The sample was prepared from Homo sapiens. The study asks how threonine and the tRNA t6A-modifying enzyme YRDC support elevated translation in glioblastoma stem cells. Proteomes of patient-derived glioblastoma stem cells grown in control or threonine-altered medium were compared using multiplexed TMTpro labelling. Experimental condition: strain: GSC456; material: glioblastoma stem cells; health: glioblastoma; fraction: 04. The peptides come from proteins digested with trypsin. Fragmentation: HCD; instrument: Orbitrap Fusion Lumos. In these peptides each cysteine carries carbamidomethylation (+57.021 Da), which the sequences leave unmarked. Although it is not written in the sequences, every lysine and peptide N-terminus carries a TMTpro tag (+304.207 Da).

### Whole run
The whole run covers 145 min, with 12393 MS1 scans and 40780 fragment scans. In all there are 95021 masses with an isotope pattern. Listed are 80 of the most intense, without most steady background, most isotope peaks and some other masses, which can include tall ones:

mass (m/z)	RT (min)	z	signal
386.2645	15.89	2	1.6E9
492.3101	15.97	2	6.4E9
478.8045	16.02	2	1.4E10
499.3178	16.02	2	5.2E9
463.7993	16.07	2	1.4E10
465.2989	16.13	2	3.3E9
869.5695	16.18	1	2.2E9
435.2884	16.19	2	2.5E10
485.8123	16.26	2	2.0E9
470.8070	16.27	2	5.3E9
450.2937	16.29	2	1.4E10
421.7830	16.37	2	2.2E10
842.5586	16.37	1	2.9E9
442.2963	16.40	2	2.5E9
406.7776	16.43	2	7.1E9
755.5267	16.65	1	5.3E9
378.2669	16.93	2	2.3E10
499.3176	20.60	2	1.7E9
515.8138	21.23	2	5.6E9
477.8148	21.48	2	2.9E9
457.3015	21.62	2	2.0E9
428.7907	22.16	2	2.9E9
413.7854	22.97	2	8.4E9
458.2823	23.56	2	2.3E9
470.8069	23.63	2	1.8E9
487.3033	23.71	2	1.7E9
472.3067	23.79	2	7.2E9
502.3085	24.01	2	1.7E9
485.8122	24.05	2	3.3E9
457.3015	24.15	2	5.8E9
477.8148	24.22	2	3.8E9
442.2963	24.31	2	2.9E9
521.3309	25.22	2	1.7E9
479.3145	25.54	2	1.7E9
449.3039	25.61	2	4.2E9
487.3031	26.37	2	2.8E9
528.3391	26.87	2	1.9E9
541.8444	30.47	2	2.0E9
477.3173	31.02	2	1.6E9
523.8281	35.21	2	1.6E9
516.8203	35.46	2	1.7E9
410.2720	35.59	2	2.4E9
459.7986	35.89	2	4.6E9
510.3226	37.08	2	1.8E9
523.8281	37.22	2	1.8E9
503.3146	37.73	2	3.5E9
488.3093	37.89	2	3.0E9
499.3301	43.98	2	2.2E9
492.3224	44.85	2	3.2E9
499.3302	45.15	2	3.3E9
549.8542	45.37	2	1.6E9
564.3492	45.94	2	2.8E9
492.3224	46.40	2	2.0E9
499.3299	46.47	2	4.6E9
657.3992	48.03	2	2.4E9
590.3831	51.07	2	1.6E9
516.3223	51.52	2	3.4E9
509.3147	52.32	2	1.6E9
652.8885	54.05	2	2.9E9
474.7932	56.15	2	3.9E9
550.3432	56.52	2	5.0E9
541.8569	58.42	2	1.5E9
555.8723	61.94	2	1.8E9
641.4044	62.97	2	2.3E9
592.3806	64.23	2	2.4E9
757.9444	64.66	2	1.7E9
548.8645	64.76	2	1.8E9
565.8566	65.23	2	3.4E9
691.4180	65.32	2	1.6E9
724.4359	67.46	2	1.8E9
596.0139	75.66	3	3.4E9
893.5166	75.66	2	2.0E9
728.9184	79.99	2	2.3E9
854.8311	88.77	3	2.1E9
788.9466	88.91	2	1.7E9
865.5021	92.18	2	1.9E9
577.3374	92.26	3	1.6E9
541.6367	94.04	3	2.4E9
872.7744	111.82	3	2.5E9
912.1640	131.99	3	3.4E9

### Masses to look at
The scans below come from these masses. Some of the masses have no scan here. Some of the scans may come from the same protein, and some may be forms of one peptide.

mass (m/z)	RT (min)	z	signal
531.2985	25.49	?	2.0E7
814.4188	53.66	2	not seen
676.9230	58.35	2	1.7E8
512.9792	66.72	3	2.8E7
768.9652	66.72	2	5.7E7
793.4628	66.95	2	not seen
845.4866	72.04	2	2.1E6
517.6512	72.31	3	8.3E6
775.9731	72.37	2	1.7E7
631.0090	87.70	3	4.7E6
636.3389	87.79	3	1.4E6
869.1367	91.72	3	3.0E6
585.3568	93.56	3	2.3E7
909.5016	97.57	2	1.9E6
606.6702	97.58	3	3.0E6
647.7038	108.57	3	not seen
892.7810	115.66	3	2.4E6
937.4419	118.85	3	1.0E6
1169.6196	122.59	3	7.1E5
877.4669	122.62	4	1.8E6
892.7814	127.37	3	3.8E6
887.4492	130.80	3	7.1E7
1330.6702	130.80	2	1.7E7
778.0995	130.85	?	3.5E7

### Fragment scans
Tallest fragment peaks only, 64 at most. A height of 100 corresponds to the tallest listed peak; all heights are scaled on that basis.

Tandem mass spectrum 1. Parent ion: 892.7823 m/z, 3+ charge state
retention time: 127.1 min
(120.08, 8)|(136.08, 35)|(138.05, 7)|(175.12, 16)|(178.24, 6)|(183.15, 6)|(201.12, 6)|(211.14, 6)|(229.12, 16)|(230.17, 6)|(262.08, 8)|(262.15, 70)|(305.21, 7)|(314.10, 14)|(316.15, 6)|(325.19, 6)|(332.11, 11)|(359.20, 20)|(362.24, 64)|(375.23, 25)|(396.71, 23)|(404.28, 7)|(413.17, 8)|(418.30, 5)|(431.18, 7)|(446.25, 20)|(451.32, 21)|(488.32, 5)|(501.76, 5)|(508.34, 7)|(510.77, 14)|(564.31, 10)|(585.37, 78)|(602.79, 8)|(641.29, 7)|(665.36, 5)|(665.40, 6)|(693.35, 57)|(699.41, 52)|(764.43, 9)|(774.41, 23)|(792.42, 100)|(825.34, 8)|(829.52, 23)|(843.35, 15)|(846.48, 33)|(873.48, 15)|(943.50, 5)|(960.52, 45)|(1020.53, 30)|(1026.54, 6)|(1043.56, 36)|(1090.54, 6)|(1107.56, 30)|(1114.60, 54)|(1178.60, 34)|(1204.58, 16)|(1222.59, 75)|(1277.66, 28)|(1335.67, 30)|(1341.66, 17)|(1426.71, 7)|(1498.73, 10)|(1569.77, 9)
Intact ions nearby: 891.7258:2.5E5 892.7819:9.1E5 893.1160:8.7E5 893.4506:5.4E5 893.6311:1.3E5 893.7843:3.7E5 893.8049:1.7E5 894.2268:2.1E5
Peak identities:
- y(1), 175.12
- y(2), 262.15
- y(3), 375.23
- y(4), 488.32
- y(5), 585.37
- y(6), 699.41
- y(7), 846.48
- y(8), 960.52
- y(10), 1178.60
- y(11), 1341.66
- b(1), 362.24
- b(2), 564.31
- b(3), 693.35
- b(4), 792.42
- b(6), 1020.53
- b(7), 1107.56
- b(8), 1222.59
- b(9), 1335.67
- b(10), 1498.73
- b(11), 1569.77
- y(8)-NH3, 943.50
- y(9)-CH4SO, 1043.56
- y(9)-NH3, 1090.54
- y(10)-CH4SO, 1114.60
- y(11)-CH4SO, 1277.66
- b(4)-H2O, 774.41
- b(5)-H2O, 873.48
- b(8)-H2O, 1204.58
- a(3), 665.36
- a(4), 764.43
- internal-PI-CO, 183.15
- internal-IS, 201.12
- internal-PI, 211.14
- internal-EV, 229.12
- internal-M(+15.99)N, 262.08
- internal-ESD-H2O, 314.10
- internal-VES, 316.15
- internal-NPI, 325.19
- internal-ESD, 332.11
- internal-VESD, 431.18
- immonium F, 120.08
- immonium Y, 136.08
- whole tag, 305.21
Ranking:
  GW(+15.99)EVVESDLYAM(+15.99)NFNPIISR | 90%
Source protein: NAD(P)H dehydrogenase [quinone] 1 (NQO1, P15559)

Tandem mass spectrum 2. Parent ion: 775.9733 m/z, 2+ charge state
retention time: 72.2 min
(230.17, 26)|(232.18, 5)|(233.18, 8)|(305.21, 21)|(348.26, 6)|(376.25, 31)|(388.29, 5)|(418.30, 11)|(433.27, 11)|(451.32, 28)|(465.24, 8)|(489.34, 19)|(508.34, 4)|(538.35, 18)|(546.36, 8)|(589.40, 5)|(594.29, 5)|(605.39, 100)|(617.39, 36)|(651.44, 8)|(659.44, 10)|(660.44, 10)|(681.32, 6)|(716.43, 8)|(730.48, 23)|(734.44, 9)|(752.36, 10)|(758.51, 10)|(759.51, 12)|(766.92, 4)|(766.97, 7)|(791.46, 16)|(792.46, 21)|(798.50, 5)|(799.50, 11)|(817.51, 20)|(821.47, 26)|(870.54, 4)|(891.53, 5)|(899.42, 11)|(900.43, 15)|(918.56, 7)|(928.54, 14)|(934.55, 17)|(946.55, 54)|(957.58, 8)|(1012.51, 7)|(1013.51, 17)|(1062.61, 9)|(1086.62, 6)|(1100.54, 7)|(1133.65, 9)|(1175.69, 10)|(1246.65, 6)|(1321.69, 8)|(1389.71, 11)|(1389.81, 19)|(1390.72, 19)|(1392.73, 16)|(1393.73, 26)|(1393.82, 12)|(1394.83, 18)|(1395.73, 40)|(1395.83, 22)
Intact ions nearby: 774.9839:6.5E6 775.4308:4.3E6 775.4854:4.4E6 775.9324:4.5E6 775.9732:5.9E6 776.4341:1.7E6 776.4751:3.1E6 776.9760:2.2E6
Peak identities:
- y(1), 451.32
- y(2), 508.34
- y(3), 605.39
- y(4), 734.44
- y(5), 821.47
- y(6), 934.55
- y(7), 1062.61
- y(8), 1175.69
- b(1), 376.25
- b(2), 489.34
- b(3), 617.39
- b(4), 730.48
- b(5), 817.51
- b(6), 946.55
- y(4)-H2O, 716.43
- b(5)-H2O, 799.50
- b(6)-H2O, 928.54
- a(1), 348.26
- a(3), 589.40
- a(6), 918.56
- precursor-H2O 2+, 766.97
- whole tag, 305.21
Ranking:
  ALQLSEPGK | 99%
Source protein: Transmembrane protein 126A (TMEM126A, Q9H061)
Likely interfering peptide: CESAFLSK (2+, m/z 775.43): y(2) 538.35, b(2) 594.29, y(3) 651.44, b(3) 681.32, b(4) 752.36, y(4) 798.50, b(5) 899.42, b(6) 1012.51

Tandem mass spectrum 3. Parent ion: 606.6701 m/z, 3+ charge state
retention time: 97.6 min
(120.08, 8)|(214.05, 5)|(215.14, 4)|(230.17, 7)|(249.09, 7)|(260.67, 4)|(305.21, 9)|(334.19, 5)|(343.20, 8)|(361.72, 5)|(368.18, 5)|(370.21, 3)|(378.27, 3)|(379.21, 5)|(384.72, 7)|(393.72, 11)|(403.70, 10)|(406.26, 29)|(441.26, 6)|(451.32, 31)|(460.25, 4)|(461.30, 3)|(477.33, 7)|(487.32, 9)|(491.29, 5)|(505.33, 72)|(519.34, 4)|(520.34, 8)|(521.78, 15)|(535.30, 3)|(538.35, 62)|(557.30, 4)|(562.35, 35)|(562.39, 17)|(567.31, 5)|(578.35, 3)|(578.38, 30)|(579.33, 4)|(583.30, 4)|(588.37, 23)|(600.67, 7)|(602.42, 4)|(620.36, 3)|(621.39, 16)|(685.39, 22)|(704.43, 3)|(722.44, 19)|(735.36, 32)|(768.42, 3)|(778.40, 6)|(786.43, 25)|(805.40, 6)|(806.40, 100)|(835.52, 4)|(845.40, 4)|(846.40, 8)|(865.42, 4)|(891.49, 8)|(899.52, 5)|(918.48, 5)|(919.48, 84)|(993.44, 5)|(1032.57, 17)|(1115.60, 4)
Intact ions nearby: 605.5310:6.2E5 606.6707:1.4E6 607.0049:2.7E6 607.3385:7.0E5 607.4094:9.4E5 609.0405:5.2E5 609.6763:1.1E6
Peak identities:
- y(1), 451.32
- y(2), 538.35
- y(3), 685.39
- y(3) 2+, 343.20
- y(4), 786.43
- y(4) 2+, 393.72
- y(5), 899.52
- b(1), 491.29
- b(3), 735.36
- b(4), 806.40
- b(5), 919.48
- b(6), 1032.57
- y(2)-H2O, 520.34
- y(2)-H2O 2+, 260.67
- y(3)-CH4SO, 621.39
- y(3)-H2O 2+, 334.19
- y(4)-CH4SO, 722.44
- y(4)-H2O, 768.42
- y(4)-CH4SO 2+, 361.72
- y(4)-H2O 2+, 384.72
- y(5)-CH4SO, 835.52
- y(5)-H2O 2+, 441.26
- b(7)-H2O, 1115.60
- a(4), 778.40
- a(5), 891.49
- precursor-H2O 3+, 600.67
- internal-LT, 215.14
- internal-TM(+15.99), 249.09
- whole tag, 305.21
Ranking:
  WDEALLTM(+15.99)SK | 99%
Source protein: Peptidyl-prolyl cis-trans isomerase FKBP3 (FKBP3, Q00688)

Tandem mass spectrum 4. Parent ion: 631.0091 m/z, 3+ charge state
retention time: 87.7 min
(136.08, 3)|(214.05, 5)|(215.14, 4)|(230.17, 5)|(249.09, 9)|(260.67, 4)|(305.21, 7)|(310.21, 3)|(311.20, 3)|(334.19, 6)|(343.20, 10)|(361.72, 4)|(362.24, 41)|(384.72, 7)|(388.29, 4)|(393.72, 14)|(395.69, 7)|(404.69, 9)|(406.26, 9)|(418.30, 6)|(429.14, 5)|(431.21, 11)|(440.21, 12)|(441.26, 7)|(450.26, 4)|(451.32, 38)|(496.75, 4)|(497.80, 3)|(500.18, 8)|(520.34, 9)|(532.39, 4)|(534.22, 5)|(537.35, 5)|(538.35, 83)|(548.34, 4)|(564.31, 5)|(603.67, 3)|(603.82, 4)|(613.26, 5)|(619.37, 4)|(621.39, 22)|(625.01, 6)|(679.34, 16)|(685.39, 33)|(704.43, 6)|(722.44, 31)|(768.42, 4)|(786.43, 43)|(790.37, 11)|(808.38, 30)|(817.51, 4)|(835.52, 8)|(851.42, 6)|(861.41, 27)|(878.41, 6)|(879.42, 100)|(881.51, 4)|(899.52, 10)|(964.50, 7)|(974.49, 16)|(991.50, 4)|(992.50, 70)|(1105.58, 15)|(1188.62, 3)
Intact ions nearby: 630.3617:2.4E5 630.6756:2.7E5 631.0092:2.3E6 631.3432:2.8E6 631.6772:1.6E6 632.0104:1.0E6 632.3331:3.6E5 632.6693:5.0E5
Against scan 3, the neutral mass is about 73.02 Da heavier. The peaks in common include that scan's y(1), y(2), y(3), y(3) 2+, y(4), y(4) 2+ and y(5). Shifted by that mass: that scan's b(1) to 564.31 (b(2) here), b(3) to 808.38 (b(4) here), b(4) to 879.42 (b(5) here), b(5) to 992.50 (b(6) here), b(6) to 1105.58 (b(7) here).
Peak identities:
- y(1), 451.32
- y(2), 538.35
- y(3), 685.39
- y(3) 2+, 343.20
- y(4), 786.43
- y(4) 2+, 393.72
- y(5), 899.52
- y(5) 2+, 450.26
- b(1), 362.24
- b(2), 564.31
- b(3), 679.34
- b(4), 808.38
- b(5), 879.42
- b(6), 992.50
- b(7), 1105.58
- y(2)-H2O, 520.34
- y(2)-H2O 2+, 260.67
- y(3)-CH4SO, 621.39
- y(3)-CH4SO 2+, 311.20
- y(3)-H2O 2+, 334.19
- y(4)-CH4SO, 722.44
- y(4)-H2O, 768.42
- y(4)-CH4SO 2+, 361.72
- y(4)-H2O 2+, 384.72
- y(5)-CH4SO, 835.52
- y(5)-H2O, 881.51
- y(5)-H2O 2+, 441.26
- y(6)-H2O 2+, 497.80
- b(4)-H2O, 790.37
- b(5)-H2O, 861.41
- b(6)-H2O, 974.49
- b(8)-H2O, 1188.62
- a(5), 851.42
- a(6), 964.50
- precursor-H2O 3+, 625.01
- internal-LT, 215.14
- internal-TM(+15.99), 249.09
- whole tag, 305.21
Ranking:
  GW(+15.99)DEALLTM(+15.99)SK | 90%
Source protein: Peptidyl-prolyl cis-trans isomerase FKBP3 (FKBP3, Q00688)

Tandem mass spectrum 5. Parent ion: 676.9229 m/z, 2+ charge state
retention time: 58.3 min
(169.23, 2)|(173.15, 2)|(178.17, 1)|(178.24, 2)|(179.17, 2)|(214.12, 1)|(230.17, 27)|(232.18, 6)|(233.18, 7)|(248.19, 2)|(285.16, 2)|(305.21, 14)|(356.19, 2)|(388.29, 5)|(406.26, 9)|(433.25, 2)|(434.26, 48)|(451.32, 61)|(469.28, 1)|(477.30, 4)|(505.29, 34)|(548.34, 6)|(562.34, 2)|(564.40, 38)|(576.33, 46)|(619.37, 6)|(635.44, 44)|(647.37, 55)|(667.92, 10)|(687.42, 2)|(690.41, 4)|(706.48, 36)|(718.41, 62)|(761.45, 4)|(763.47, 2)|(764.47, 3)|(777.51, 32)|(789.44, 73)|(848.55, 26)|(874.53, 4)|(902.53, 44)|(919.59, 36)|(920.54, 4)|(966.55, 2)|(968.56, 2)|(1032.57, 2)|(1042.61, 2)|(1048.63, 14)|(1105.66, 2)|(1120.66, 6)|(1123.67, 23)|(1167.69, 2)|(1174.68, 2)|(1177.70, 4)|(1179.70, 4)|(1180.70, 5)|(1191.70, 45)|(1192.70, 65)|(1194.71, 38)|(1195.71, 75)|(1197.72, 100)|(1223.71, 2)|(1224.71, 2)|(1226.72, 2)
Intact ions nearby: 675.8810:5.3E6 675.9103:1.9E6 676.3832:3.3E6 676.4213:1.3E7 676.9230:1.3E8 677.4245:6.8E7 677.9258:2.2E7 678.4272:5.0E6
Peak identities:
- y(1), 451.32
- y(2), 564.40
- y(3), 635.44
- y(4), 706.48
- y(5), 777.51
- y(6), 848.55
- y(7), 919.59
- b(1), 434.26
- b(2), 505.29
- b(3), 576.33
- b(4), 647.37
- b(5), 718.41
- b(6), 789.44
- b(7), 902.53
- a(1), 406.26
- a(2), 477.30
- a(3), 548.34
- a(4), 619.37
- a(5), 690.41
- a(6), 761.45
- a(7), 874.53
- precursor-H2O 2+, 667.92
- internal-AAA, 214.12
- internal-AAAA, 285.16
- whole tag, 305.21
Ranking:
  EAAAAALK | 99%
Source protein: NAD(P)H dehydrogenase [quinone] 1 (NQO1, P15559)

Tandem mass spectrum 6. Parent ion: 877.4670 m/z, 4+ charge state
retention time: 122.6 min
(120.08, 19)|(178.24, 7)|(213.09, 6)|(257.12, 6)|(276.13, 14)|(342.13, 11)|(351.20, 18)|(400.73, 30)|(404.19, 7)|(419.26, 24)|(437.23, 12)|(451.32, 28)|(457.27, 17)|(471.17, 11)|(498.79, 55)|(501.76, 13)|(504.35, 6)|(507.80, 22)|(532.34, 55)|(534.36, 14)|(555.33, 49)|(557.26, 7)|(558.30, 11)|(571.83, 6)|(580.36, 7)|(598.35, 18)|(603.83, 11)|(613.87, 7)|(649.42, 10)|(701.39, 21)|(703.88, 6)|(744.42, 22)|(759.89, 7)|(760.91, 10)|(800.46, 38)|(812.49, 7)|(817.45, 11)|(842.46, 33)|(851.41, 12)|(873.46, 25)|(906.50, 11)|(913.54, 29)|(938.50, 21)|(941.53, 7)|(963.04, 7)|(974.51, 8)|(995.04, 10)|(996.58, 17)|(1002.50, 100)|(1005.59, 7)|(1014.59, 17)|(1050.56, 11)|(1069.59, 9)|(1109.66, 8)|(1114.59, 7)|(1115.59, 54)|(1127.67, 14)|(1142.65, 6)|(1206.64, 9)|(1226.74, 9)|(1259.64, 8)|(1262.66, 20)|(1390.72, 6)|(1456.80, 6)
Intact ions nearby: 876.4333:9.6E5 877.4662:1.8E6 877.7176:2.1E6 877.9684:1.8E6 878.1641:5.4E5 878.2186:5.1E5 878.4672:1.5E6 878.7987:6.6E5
Peak identities:
- y(1), 451.32
- y(2), 598.35
- y(4), 812.49
- y(5), 941.53
- y(6), 1069.59
- y(7), 1206.64
- y(7) 2+, 603.83
- y(9) 2+, 703.88
- y(10) 2+, 760.91
- y(11) 2+, 817.45
- y(13) 2+, 938.50
- y(14) 2+, 995.04
- b(1), 419.26
- b(2), 532.34
- b(4), 744.42
- b(5), 873.46
- b(6), 1002.50
- b(7), 1115.59
- b(8), 1262.66
- b(9), 1390.72
- y(2)-CH4SO, 534.36
- y(6)-CH4SO, 1005.59
- y(7)-CH4SO, 1142.65
- y(7)-CH4SO 2+, 571.83
- y(10)-CH4SO, 1456.80
- y(13)-CH4SO 2+, 906.50
- y(14)-CH4SO 2+, 963.04
- y(15)-NH3 2+, 1050.56
- y(16)-NH3 2+, 1114.59
- a(2), 504.35
- a(6), 974.51
- internal-PD, 213.09
- internal-QQ, 257.12
- internal-FQ, 276.13
- internal-PDE, 342.13
- internal-FQQ, 404.19
- internal-PDEE, 471.17
- immonium F, 120.08
Ranking:
  NLPDEEIFQQLNQLNSLHQETIM(+15.99)K | 99%
Source protein: COMM domain-containing protein 8 (COMMD8, Q9NX08)

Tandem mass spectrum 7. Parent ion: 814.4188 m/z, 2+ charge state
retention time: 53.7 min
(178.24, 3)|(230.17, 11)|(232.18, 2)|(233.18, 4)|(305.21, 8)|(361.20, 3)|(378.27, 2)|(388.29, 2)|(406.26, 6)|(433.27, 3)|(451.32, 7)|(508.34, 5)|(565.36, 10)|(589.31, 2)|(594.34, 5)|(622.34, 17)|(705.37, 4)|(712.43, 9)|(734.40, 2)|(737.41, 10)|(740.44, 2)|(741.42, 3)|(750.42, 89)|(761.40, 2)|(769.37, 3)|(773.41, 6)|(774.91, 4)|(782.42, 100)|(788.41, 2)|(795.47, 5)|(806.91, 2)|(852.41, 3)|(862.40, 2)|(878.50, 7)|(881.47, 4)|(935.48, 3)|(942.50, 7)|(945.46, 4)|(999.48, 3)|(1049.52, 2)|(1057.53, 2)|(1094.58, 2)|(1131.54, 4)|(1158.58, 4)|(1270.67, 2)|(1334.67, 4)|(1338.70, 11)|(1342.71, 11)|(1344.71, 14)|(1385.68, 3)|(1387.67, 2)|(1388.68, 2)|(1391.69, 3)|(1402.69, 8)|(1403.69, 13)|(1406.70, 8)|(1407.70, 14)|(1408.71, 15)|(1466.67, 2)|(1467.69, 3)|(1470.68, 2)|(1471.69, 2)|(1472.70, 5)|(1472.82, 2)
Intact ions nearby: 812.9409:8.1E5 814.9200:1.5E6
Peak identities:
- y(1), 451.32
- y(2), 508.34
- y(3), 565.36
- y(4), 712.43
- b(1), 406.26
- b(3), 622.34
- b(4), 769.37
- y(5)-CH4SO, 795.47
- y(6)-CH4SO, 942.50
- y(7)-CH4SO, 1057.53
- y(8)-CH4SO, 1158.58
- b(4)-CH4SO, 705.37
- b(5)-CH4SO, 852.41
- b(6)-CH4SO, 999.48
- a(1), 378.27
- a(3), 594.34
- precursor-CH4SO 2+, 782.42
- whole tag, 305.21
Ranking:
  TTDM(+15.99)M(+15.99)FGGK | 90%
Source protein: Adenosylhomocysteinase 3 (AHCYL2, Q96HN2)

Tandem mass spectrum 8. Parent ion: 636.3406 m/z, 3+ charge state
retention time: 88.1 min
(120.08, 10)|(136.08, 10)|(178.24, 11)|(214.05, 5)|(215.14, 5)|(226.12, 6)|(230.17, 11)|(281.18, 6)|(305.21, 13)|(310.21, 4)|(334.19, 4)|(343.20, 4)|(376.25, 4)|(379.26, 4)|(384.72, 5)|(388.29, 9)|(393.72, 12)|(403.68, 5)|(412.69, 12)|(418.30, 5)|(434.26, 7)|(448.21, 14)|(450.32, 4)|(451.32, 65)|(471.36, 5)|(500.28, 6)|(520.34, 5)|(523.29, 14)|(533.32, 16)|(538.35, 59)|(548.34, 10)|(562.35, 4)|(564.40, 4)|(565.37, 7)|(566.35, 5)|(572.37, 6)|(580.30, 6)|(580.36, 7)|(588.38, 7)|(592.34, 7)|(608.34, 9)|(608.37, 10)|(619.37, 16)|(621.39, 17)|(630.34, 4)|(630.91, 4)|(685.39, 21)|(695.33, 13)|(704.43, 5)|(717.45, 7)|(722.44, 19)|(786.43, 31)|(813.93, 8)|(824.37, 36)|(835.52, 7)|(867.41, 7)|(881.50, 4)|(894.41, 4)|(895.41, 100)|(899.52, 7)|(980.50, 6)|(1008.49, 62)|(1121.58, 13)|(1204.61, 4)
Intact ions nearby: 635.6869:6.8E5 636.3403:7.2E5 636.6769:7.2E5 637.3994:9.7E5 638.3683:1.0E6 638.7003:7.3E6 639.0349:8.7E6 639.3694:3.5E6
Compared with scan 4, this peptide measures about 15.99 Da heavier. Recurring here: scan 4's y(1), y(2), y(3), y(3) 2+, y(4), y(4) 2+ and y(5). Shifted by that mass: scan 4's b(2) to 580.30, b(3) to 695.33, b(4) to 824.37, b(5) to 895.41, b(6) to 1008.49.
Peak identities:
- y(1), 451.32
- y(2), 538.35
- y(3), 685.39
- y(3) 2+, 343.20
- y(4), 786.43
- y(4) 2+, 393.72
- y(5), 899.52
- b(2), 580.30
- b(3), 695.33
- b(4), 824.37
- b(5), 895.41
- b(6), 1008.49
- b(7), 1121.58
- y(2)-H2O, 520.34
- y(3)-CH4SO, 621.39
- y(3)-H2O 2+, 334.19
- y(4)-CH4SO, 722.44
- y(4)-H2O 2+, 384.72
- y(5)-CH4SO, 835.52
- y(5)-H2O, 881.50
- b(8)-H2O, 1204.61
- a(5), 867.41
- a(6), 980.50
- precursor-H2O 3+, 630.34
- internal-LT, 215.14
- whole tag, 305.21
Ranking:
  GW(+31.99)DEALLTM(+15.99)SK | 90%
Source protein: Peptidyl-prolyl cis-trans isomerase FKBP3 (FKBP3, Q00688)

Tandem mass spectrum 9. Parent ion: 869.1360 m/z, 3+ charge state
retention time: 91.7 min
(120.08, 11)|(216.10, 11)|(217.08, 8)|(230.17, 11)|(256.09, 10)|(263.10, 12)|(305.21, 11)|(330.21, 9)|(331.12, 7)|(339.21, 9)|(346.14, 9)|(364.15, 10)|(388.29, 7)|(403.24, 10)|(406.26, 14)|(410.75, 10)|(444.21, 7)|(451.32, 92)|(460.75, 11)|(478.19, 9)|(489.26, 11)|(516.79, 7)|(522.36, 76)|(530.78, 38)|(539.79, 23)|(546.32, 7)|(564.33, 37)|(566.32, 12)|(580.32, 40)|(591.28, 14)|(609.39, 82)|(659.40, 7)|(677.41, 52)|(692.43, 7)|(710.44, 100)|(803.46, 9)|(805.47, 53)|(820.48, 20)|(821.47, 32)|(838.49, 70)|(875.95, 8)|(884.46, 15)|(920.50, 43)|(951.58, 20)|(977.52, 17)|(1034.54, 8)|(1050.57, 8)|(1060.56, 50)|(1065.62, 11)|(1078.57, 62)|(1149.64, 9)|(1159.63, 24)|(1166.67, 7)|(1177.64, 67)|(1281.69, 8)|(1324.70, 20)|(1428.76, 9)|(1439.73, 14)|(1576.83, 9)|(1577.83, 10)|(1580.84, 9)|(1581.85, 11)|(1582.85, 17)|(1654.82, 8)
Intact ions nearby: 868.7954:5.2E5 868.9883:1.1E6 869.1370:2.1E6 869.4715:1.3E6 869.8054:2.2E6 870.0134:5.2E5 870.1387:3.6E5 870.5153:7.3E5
Peak identities:
- y(1), 451.32
- y(2), 522.36
- y(3), 609.39
- y(4), 710.44
- y(5), 838.49
- y(6), 951.58
- y(7), 1065.62
- y(8), 1166.67
- y(9), 1281.69
- y(10), 1428.76
- b(1), 406.26
- b(3), 564.33
- b(4), 677.41
- b(5), 805.47
- b(6), 920.50
- b(7), 977.52
- b(8), 1078.57
- b(9), 1177.64
- b(10), 1324.70
- b(11), 1439.73
- b(13), 1654.82
- y(4)-H2O, 692.43
- y(5)-H2O, 820.48
- y(5)-NH3, 821.47
- y(5)-H2O 2+, 410.75
- y(8)-NH3, 1149.64
- b(3)-H2O, 546.32
- b(4)-H2O, 659.40
- b(8)-H2O, 1060.56
- b(9)-H2O, 1159.63
- a(8), 1050.57
- internal-TN, 216.10
- internal-DT, 217.08
- internal-FD, 263.10
- internal-DTN, 331.12
- internal-FDT-H2O, 346.14
- internal-FDT, 364.15
- internal-DTNI, 444.21
- internal-FDTN, 478.19
- immonium F, 120.08
- whole tag, 305.21
Ranking:
  TGTLQDGTVFDTNIQTSAK | 99%
Source protein: Peptidyl-prolyl cis-trans isomerase FKBP3 (FKBP3, Q00688)

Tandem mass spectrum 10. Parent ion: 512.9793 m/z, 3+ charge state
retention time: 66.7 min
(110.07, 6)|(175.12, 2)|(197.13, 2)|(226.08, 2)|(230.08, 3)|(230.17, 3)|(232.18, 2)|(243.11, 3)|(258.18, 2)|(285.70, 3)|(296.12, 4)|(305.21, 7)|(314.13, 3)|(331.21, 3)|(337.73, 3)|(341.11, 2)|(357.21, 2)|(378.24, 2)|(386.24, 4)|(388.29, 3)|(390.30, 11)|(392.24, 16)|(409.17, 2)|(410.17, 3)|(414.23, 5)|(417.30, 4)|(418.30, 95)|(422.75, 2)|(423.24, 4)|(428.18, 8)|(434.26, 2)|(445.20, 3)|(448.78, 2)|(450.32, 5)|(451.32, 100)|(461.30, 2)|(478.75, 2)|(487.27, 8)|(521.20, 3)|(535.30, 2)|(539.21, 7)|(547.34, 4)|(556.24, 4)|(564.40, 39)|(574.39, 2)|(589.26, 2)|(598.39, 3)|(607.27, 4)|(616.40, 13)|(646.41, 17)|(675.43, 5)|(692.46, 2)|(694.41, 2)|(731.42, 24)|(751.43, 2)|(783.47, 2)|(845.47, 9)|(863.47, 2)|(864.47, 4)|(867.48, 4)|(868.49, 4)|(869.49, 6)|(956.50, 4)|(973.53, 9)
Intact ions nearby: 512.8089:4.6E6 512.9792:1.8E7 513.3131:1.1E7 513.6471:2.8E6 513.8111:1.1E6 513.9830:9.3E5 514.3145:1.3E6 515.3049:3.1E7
Peak identities:
- y(1), 451.32
- y(2), 564.40
- y(3), 692.46
- b(1), 418.30
- b(3), 616.40
- b(4), 731.42
- b(5), 845.47
- b(6), 973.53
- y(3)-NH3, 675.43
- b(3)-H2O, 598.39
- b(6)-NH3, 956.50
- a(1), 390.30
- internal-DN, 230.08
- internal-NQ, 243.11
- internal-PTD-H2O, 296.12
- internal-PTD, 314.13
- internal-PTDN, 428.18
- internal-PTDNQ, 556.24
- whole tag, 305.21
Ranking:
  IPTDNQIK | 99%
Source protein: NAD(P)H dehydrogenase [quinone] 1 (NQO1, P15559)

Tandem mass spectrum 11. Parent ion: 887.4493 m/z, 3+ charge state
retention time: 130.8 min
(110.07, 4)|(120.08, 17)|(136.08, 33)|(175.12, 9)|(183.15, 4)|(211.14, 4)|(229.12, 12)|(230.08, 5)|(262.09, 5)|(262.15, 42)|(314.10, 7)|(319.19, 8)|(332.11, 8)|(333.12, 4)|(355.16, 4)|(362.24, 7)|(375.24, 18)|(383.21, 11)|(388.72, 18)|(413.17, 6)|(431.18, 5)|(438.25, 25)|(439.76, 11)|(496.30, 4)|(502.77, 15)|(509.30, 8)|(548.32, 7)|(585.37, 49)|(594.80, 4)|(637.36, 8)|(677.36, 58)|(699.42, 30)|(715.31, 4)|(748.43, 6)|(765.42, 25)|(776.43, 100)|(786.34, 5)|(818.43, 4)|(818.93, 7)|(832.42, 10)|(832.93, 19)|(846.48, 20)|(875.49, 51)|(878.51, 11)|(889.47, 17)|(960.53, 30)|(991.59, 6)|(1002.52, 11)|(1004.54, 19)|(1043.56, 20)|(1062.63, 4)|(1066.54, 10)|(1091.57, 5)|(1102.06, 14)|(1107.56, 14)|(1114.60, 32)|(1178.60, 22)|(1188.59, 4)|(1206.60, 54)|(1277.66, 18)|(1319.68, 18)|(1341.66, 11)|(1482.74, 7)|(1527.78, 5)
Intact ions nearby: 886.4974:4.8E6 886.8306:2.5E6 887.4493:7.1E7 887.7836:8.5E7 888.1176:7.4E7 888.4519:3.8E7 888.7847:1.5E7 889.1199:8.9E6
Against scan 1, the neutral mass is about 16.00 Da lighter. Recurring here: that scan's y(2), y(3), y(5), y(6), y(7), y(8), y(10) and y(11). Shifted by that mass: scan 1's b(2) to 548.32, b(3) to 677.36, b(4) to 776.43, b(6) to 1004.54, b(7) to 1091.57.
Peak identities:
- y(1), 175.12
- y(2), 262.15
- y(3), 375.24
- y(5), 585.37
- y(6), 699.42
- y(7), 846.48
- y(8), 960.53
- y(9), 1107.56
- y(10), 1178.60
- y(11), 1341.66
- b(1), 362.24
- b(2), 548.32
- b(3), 677.36
- b(4), 776.43
- b(5), 875.49
- b(6), 1004.54
- b(7), 1091.57
- b(8), 1206.60
- b(9), 1319.68
- b(10), 1482.74
- y(9)-CH4SO, 1043.56
- y(10)-CH4SO, 1114.60
- y(11)-CH4SO, 1277.66
- b(8)-H2O, 1188.59
- a(4), 748.43
- internal-PI-CO, 183.15
- internal-PI, 211.14
- internal-EV, 229.12
- internal-M(+15.99)N, 262.09
- internal-ESD-H2O, 314.10
- internal-ESD, 332.11
- internal-AM(+15.99)N, 333.12
- internal-VESD, 431.18
- immonium F, 120.08
- immonium Y, 136.08
Ranking:
  GWEVVESDLYAM(+15.99)NFNPIISR | 99%
Source protein: NAD(P)H dehydrogenase [quinone] 1 (NQO1, P15559)

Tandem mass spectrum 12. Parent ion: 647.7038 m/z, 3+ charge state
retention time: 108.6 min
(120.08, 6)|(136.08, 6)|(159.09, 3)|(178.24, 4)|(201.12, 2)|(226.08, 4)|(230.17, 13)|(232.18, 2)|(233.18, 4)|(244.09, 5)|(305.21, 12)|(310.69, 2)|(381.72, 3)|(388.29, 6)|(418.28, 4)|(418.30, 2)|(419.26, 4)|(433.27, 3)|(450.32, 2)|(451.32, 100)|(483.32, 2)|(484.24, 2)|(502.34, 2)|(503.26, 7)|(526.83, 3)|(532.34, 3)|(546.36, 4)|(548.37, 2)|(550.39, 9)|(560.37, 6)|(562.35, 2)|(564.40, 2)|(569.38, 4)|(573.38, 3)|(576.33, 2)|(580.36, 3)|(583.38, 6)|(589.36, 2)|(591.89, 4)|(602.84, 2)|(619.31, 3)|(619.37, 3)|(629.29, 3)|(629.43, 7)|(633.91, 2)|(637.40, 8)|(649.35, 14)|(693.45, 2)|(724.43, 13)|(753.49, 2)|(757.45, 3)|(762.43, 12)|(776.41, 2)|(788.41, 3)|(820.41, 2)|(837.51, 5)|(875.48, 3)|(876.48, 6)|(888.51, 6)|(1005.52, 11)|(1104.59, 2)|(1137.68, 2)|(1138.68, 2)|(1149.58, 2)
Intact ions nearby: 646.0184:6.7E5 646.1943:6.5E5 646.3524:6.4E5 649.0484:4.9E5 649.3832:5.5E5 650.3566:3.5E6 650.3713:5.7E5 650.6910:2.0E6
Peak identities:
- y(1), 451.32
- y(2), 637.40
- y(3), 724.43
- y(4), 837.51
- y(4) 2+, 419.26
- b(3), 649.35
- b(4), 762.43
- b(5), 876.48
- b(6), 1005.52
- b(7), 1104.59
- y(2)-NH3 2+, 310.69
- internal-LS, 201.12
- internal-NE-H2O, 226.08
- internal-NE, 244.09
- immonium W, 159.09
- whole tag, 305.21
Ranking:
  TNEINEVLSWK | 99%
Source protein: MSL complex subunit 3 (MSL3, Q8N5Y2) (or a close relative)

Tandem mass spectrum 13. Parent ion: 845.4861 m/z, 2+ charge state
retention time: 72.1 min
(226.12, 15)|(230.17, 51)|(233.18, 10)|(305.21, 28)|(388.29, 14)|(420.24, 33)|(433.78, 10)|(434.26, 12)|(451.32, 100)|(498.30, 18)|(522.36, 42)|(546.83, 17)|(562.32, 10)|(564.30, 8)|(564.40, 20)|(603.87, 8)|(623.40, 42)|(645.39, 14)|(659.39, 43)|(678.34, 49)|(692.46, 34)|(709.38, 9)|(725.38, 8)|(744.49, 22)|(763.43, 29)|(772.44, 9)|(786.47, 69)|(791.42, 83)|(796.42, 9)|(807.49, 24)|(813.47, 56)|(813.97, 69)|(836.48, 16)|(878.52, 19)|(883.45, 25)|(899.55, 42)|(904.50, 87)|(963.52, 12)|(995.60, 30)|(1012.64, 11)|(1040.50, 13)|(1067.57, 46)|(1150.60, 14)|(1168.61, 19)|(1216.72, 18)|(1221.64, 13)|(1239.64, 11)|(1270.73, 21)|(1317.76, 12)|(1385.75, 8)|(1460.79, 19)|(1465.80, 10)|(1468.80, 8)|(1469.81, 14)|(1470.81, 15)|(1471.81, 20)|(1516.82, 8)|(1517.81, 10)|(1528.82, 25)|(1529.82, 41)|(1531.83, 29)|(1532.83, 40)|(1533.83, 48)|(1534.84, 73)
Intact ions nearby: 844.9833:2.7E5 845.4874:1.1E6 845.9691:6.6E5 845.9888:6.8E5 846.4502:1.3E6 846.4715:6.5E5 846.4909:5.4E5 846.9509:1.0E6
Peak identities:
- y(1), 451.32
- y(2), 522.36
- y(3), 623.40
- y(4), 786.47
- y(5), 899.55
- y(6), 1012.64
- y(9), 1270.73
- b(1), 420.24
- b(3), 564.30
- b(4), 678.34
- b(5), 791.42
- b(6), 904.50
- b(7), 1067.57
- b(8), 1168.61
- b(9), 1239.64
- y(6)-NH3, 995.60
- y(6)-NH3 2+, 498.30
- b(8)-H2O, 1150.60
- b(9)-H2O, 1221.64
- a(5), 763.43
- precursor-H2O 2+, 836.48
- whole tag, 305.21
Ranking:
  DGSNIIYTAK | 99%
Source protein: DnaJ homolog subfamily B member 4 (DNAJB4, Q9UDY4)

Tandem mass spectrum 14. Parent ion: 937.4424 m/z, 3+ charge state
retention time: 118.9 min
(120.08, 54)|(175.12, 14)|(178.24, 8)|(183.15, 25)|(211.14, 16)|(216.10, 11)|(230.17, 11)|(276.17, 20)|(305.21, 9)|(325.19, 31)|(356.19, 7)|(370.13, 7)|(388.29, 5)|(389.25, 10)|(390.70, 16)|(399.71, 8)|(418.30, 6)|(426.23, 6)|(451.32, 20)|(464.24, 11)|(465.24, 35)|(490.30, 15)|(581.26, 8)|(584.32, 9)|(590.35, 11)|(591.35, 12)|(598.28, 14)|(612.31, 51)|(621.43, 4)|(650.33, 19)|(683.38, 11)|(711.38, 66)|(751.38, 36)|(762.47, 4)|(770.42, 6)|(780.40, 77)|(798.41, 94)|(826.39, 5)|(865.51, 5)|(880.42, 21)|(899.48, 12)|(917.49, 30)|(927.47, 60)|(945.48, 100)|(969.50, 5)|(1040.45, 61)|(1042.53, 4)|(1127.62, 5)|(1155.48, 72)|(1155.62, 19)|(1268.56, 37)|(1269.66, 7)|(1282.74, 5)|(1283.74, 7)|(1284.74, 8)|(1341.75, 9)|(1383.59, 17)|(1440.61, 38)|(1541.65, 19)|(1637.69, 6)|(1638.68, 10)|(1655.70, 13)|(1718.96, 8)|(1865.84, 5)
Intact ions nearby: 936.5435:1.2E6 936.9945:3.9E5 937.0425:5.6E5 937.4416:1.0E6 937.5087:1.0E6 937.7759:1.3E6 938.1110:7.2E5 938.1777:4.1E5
Peak identities:
- y(1), 175.12
- y(2), 276.17
- y(3), 389.25
- y(4), 490.30
- y(5), 650.33
- y(6), 751.38
- y(7), 880.42
- y(8), 1040.45
- y(9), 1155.48
- y(10), 1268.56
- y(11), 1383.59
- y(12), 1440.61
- y(13), 1541.65
- y(14), 1655.70
- y(16), 1865.84
- b(1), 465.24
- b(2), 612.31
- b(3), 711.38
- b(4), 798.41
- b(5), 945.48
- b(6), 1042.53
- b(7), 1155.62
- b(8), 1269.66
- y(14)-H2O, 1637.69
- y(14)-NH3, 1638.68
- b(4)-H2O, 780.40
- b(5)-H2O, 927.47
- a(2), 584.32
- a(3), 683.38
- a(4), 770.42
- a(5), 917.49
- a(7), 1127.62
- internal-PL-CO, 183.15
- internal-PL, 211.14
- internal-NT, 216.10
- internal-PLN, 325.19
- internal-PLNT, 426.23
- internal-PLNTGD, 598.28
- immonium F, 120.08
- whole tag, 305.21
Ranking:
  CFVSFPLNTGDLDCETCTITR | 99%
Source protein: Transmembrane protein 126A (TMEM126A, Q9H061)

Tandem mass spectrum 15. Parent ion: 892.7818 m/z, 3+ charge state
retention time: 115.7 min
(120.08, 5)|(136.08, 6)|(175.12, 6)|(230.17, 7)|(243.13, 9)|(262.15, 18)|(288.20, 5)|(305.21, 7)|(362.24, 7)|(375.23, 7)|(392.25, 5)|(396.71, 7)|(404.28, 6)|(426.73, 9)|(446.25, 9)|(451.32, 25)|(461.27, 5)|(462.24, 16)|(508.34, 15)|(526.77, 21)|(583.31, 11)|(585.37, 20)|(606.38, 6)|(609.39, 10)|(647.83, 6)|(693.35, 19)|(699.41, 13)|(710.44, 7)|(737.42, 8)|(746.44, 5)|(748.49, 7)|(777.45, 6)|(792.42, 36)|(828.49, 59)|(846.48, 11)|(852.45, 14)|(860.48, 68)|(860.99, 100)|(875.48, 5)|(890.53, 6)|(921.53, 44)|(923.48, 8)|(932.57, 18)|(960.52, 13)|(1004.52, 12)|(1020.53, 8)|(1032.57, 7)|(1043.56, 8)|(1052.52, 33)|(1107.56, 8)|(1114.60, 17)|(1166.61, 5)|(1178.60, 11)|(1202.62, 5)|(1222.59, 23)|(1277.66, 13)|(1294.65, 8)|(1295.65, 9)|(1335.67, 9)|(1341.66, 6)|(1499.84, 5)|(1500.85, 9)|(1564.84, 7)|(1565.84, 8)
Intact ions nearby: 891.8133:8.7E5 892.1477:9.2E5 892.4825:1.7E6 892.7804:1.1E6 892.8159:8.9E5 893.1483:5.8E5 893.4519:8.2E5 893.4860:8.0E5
Same precursor as scan 1, but 11 min earlier. Recurring here: that scan's y(2), y(3), y(5), y(6), y(7), y(8), y(10) and y(11).
Peak identities:
- y(1), 175.12
- y(2), 262.15
- y(3), 375.23
- y(5), 585.37
- y(6), 699.41
- y(7), 846.48
- y(8), 960.52
- y(10), 1178.60
- y(11), 1341.66
- b(1), 362.24
- b(3), 693.35
- b(4), 792.42
- b(6), 1020.53
- b(7), 1107.56
- b(8), 1222.59
- b(9), 1335.67
- y(9)-CH4SO, 1043.56
- y(10)-CH4SO, 1114.60
- y(11)-CH4SO, 1277.66
- immonium F, 120.08
- immonium Y, 136.08
- whole tag, 305.21
Ranking:
  GW(+15.99)EVVESDLYAM(+15.99)NFNPIISR | 75%
Source protein: NAD(P)H dehydrogenase [quinone] 1 (NQO1, P15559), if the peptide is right

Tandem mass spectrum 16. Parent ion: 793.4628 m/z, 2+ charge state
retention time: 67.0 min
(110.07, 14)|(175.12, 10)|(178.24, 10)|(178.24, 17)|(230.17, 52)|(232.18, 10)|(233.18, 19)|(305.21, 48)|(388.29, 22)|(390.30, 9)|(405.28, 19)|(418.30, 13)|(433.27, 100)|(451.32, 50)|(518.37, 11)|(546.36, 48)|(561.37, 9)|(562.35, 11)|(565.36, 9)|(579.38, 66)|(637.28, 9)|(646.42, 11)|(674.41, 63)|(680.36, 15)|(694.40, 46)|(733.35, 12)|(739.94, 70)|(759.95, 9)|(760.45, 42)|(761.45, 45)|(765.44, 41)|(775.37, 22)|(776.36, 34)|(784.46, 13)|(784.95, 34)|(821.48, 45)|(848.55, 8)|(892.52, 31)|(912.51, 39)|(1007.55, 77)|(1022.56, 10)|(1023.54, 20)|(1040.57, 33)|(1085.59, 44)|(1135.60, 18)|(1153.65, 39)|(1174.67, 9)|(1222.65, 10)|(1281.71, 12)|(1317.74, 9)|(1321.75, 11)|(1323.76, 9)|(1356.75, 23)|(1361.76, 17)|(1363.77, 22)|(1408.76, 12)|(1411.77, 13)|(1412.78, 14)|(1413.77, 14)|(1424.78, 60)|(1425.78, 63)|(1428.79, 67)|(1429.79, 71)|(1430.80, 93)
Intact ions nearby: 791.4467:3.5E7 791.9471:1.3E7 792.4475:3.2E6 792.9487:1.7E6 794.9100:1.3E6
Peak identities:
- y(1), 451.32
- y(2), 579.38
- y(3), 694.40
- y(4), 765.44
- y(5), 912.51
- y(6), 1040.57
- y(7), 1153.65
- b(1), 433.27
- b(2), 546.36
- b(3), 674.41
- b(4), 821.48
- b(5), 892.52
- b(6), 1007.55
- b(7), 1135.60
- y(2)-H2O, 561.37
- y(2)-NH3, 562.35
- y(6)-H2O, 1022.56
- y(6)-NH3, 1023.54
- a(1), 405.28
- a(2), 518.37
- a(3), 646.42
- precursor-H2O 2+, 784.46
- precursor-NH3 2+, 784.95
- whole tag, 305.21
Ranking:
  QIQFADQK | 99%
Source protein: Adenosylhomocysteinase 3 (AHCYL2, Q96HN2)

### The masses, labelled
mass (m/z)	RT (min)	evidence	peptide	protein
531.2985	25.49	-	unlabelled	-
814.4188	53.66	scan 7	TTDM(+15.99)M(+15.99)FGGK	AHCYL2
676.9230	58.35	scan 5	EAAAAALK	NQO1
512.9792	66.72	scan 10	IPTDNQIK	NQO1
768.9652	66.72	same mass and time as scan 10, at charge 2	IPTDNQIK	NQO1
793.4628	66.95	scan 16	QIQFADQK	AHCYL2
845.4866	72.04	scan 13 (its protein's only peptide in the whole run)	DGSNIIYTAK	DNAJB4 (rests on one peptide)
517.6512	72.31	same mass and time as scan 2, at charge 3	ALQLSEPGK	TMEM126A
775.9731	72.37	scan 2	ALQLSEPGK	TMEM126A
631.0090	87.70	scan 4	GW(+15.99)DEALLTM(+15.99)SK	FKBP3
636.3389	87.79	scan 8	GW(+31.99)DEALLTM(+15.99)SK	FKBP3
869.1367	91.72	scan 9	TGTLQDGTVFDTNIQTSAK	FKBP3
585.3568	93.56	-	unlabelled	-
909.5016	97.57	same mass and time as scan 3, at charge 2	WDEALLTM(+15.99)SK	FKBP3
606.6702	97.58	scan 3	WDEALLTM(+15.99)SK	FKBP3
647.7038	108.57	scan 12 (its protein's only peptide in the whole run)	TNEINEVLSWK	MSL3 (or a close relative) (rests on one peptide)
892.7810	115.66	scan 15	GW(+15.99)EVVESDLYAM(+15.99)NFNPIISR (uncertain)	NQO1, if the peptide is right
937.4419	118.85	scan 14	CFVSFPLNTGDLDCETCTITR	TMEM126A
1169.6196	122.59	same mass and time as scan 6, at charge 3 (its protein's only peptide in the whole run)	NLPDEEIFQQLNQLNSLHQETIM(+15.99)K	COMMD8 (rests on one peptide)
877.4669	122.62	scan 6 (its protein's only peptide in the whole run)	NLPDEEIFQQLNQLNSLHQETIM(+15.99)K	COMMD8 (rests on one peptide)
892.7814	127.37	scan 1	GW(+15.99)EVVESDLYAM(+15.99)NFNPIISR	NQO1
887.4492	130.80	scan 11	GWEVVESDLYAM(+15.99)NFNPIISR	NQO1
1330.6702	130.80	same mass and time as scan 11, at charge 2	GWEVVESDLYAM(+15.99)NFNPIISR	NQO1
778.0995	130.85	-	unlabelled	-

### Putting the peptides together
- Scans 1, 5, 10 and 11: 3 peptides of NAD(P)H dehydrogenase [quinone] 1 (NQO1, P15559). These scans cover residues 24-31, 34-53 and 264-271 of its 274 residues. Scan 15 may belong here too.
- Scans 2 and 14: 2 peptides of Transmembrane protein 126A (TMEM126A, Q9H061). These scans cover residues 85-105 and 184-192 of its 195 residues.
- Scans 3, 4, 8 and 9: 3 peptides of Peptidyl-prolyl cis-trans isomerase FKBP3 (FKBP3, Q00688). These scans cover residues 136-154 and 174-184 of its 224 residues.
- Scans 7 and 16: 2 peptides of Adenosylhomocysteinase 3 (AHCYL2, Q96HN2). These scans cover residues 122-129 and 385-393 of its 611 residues.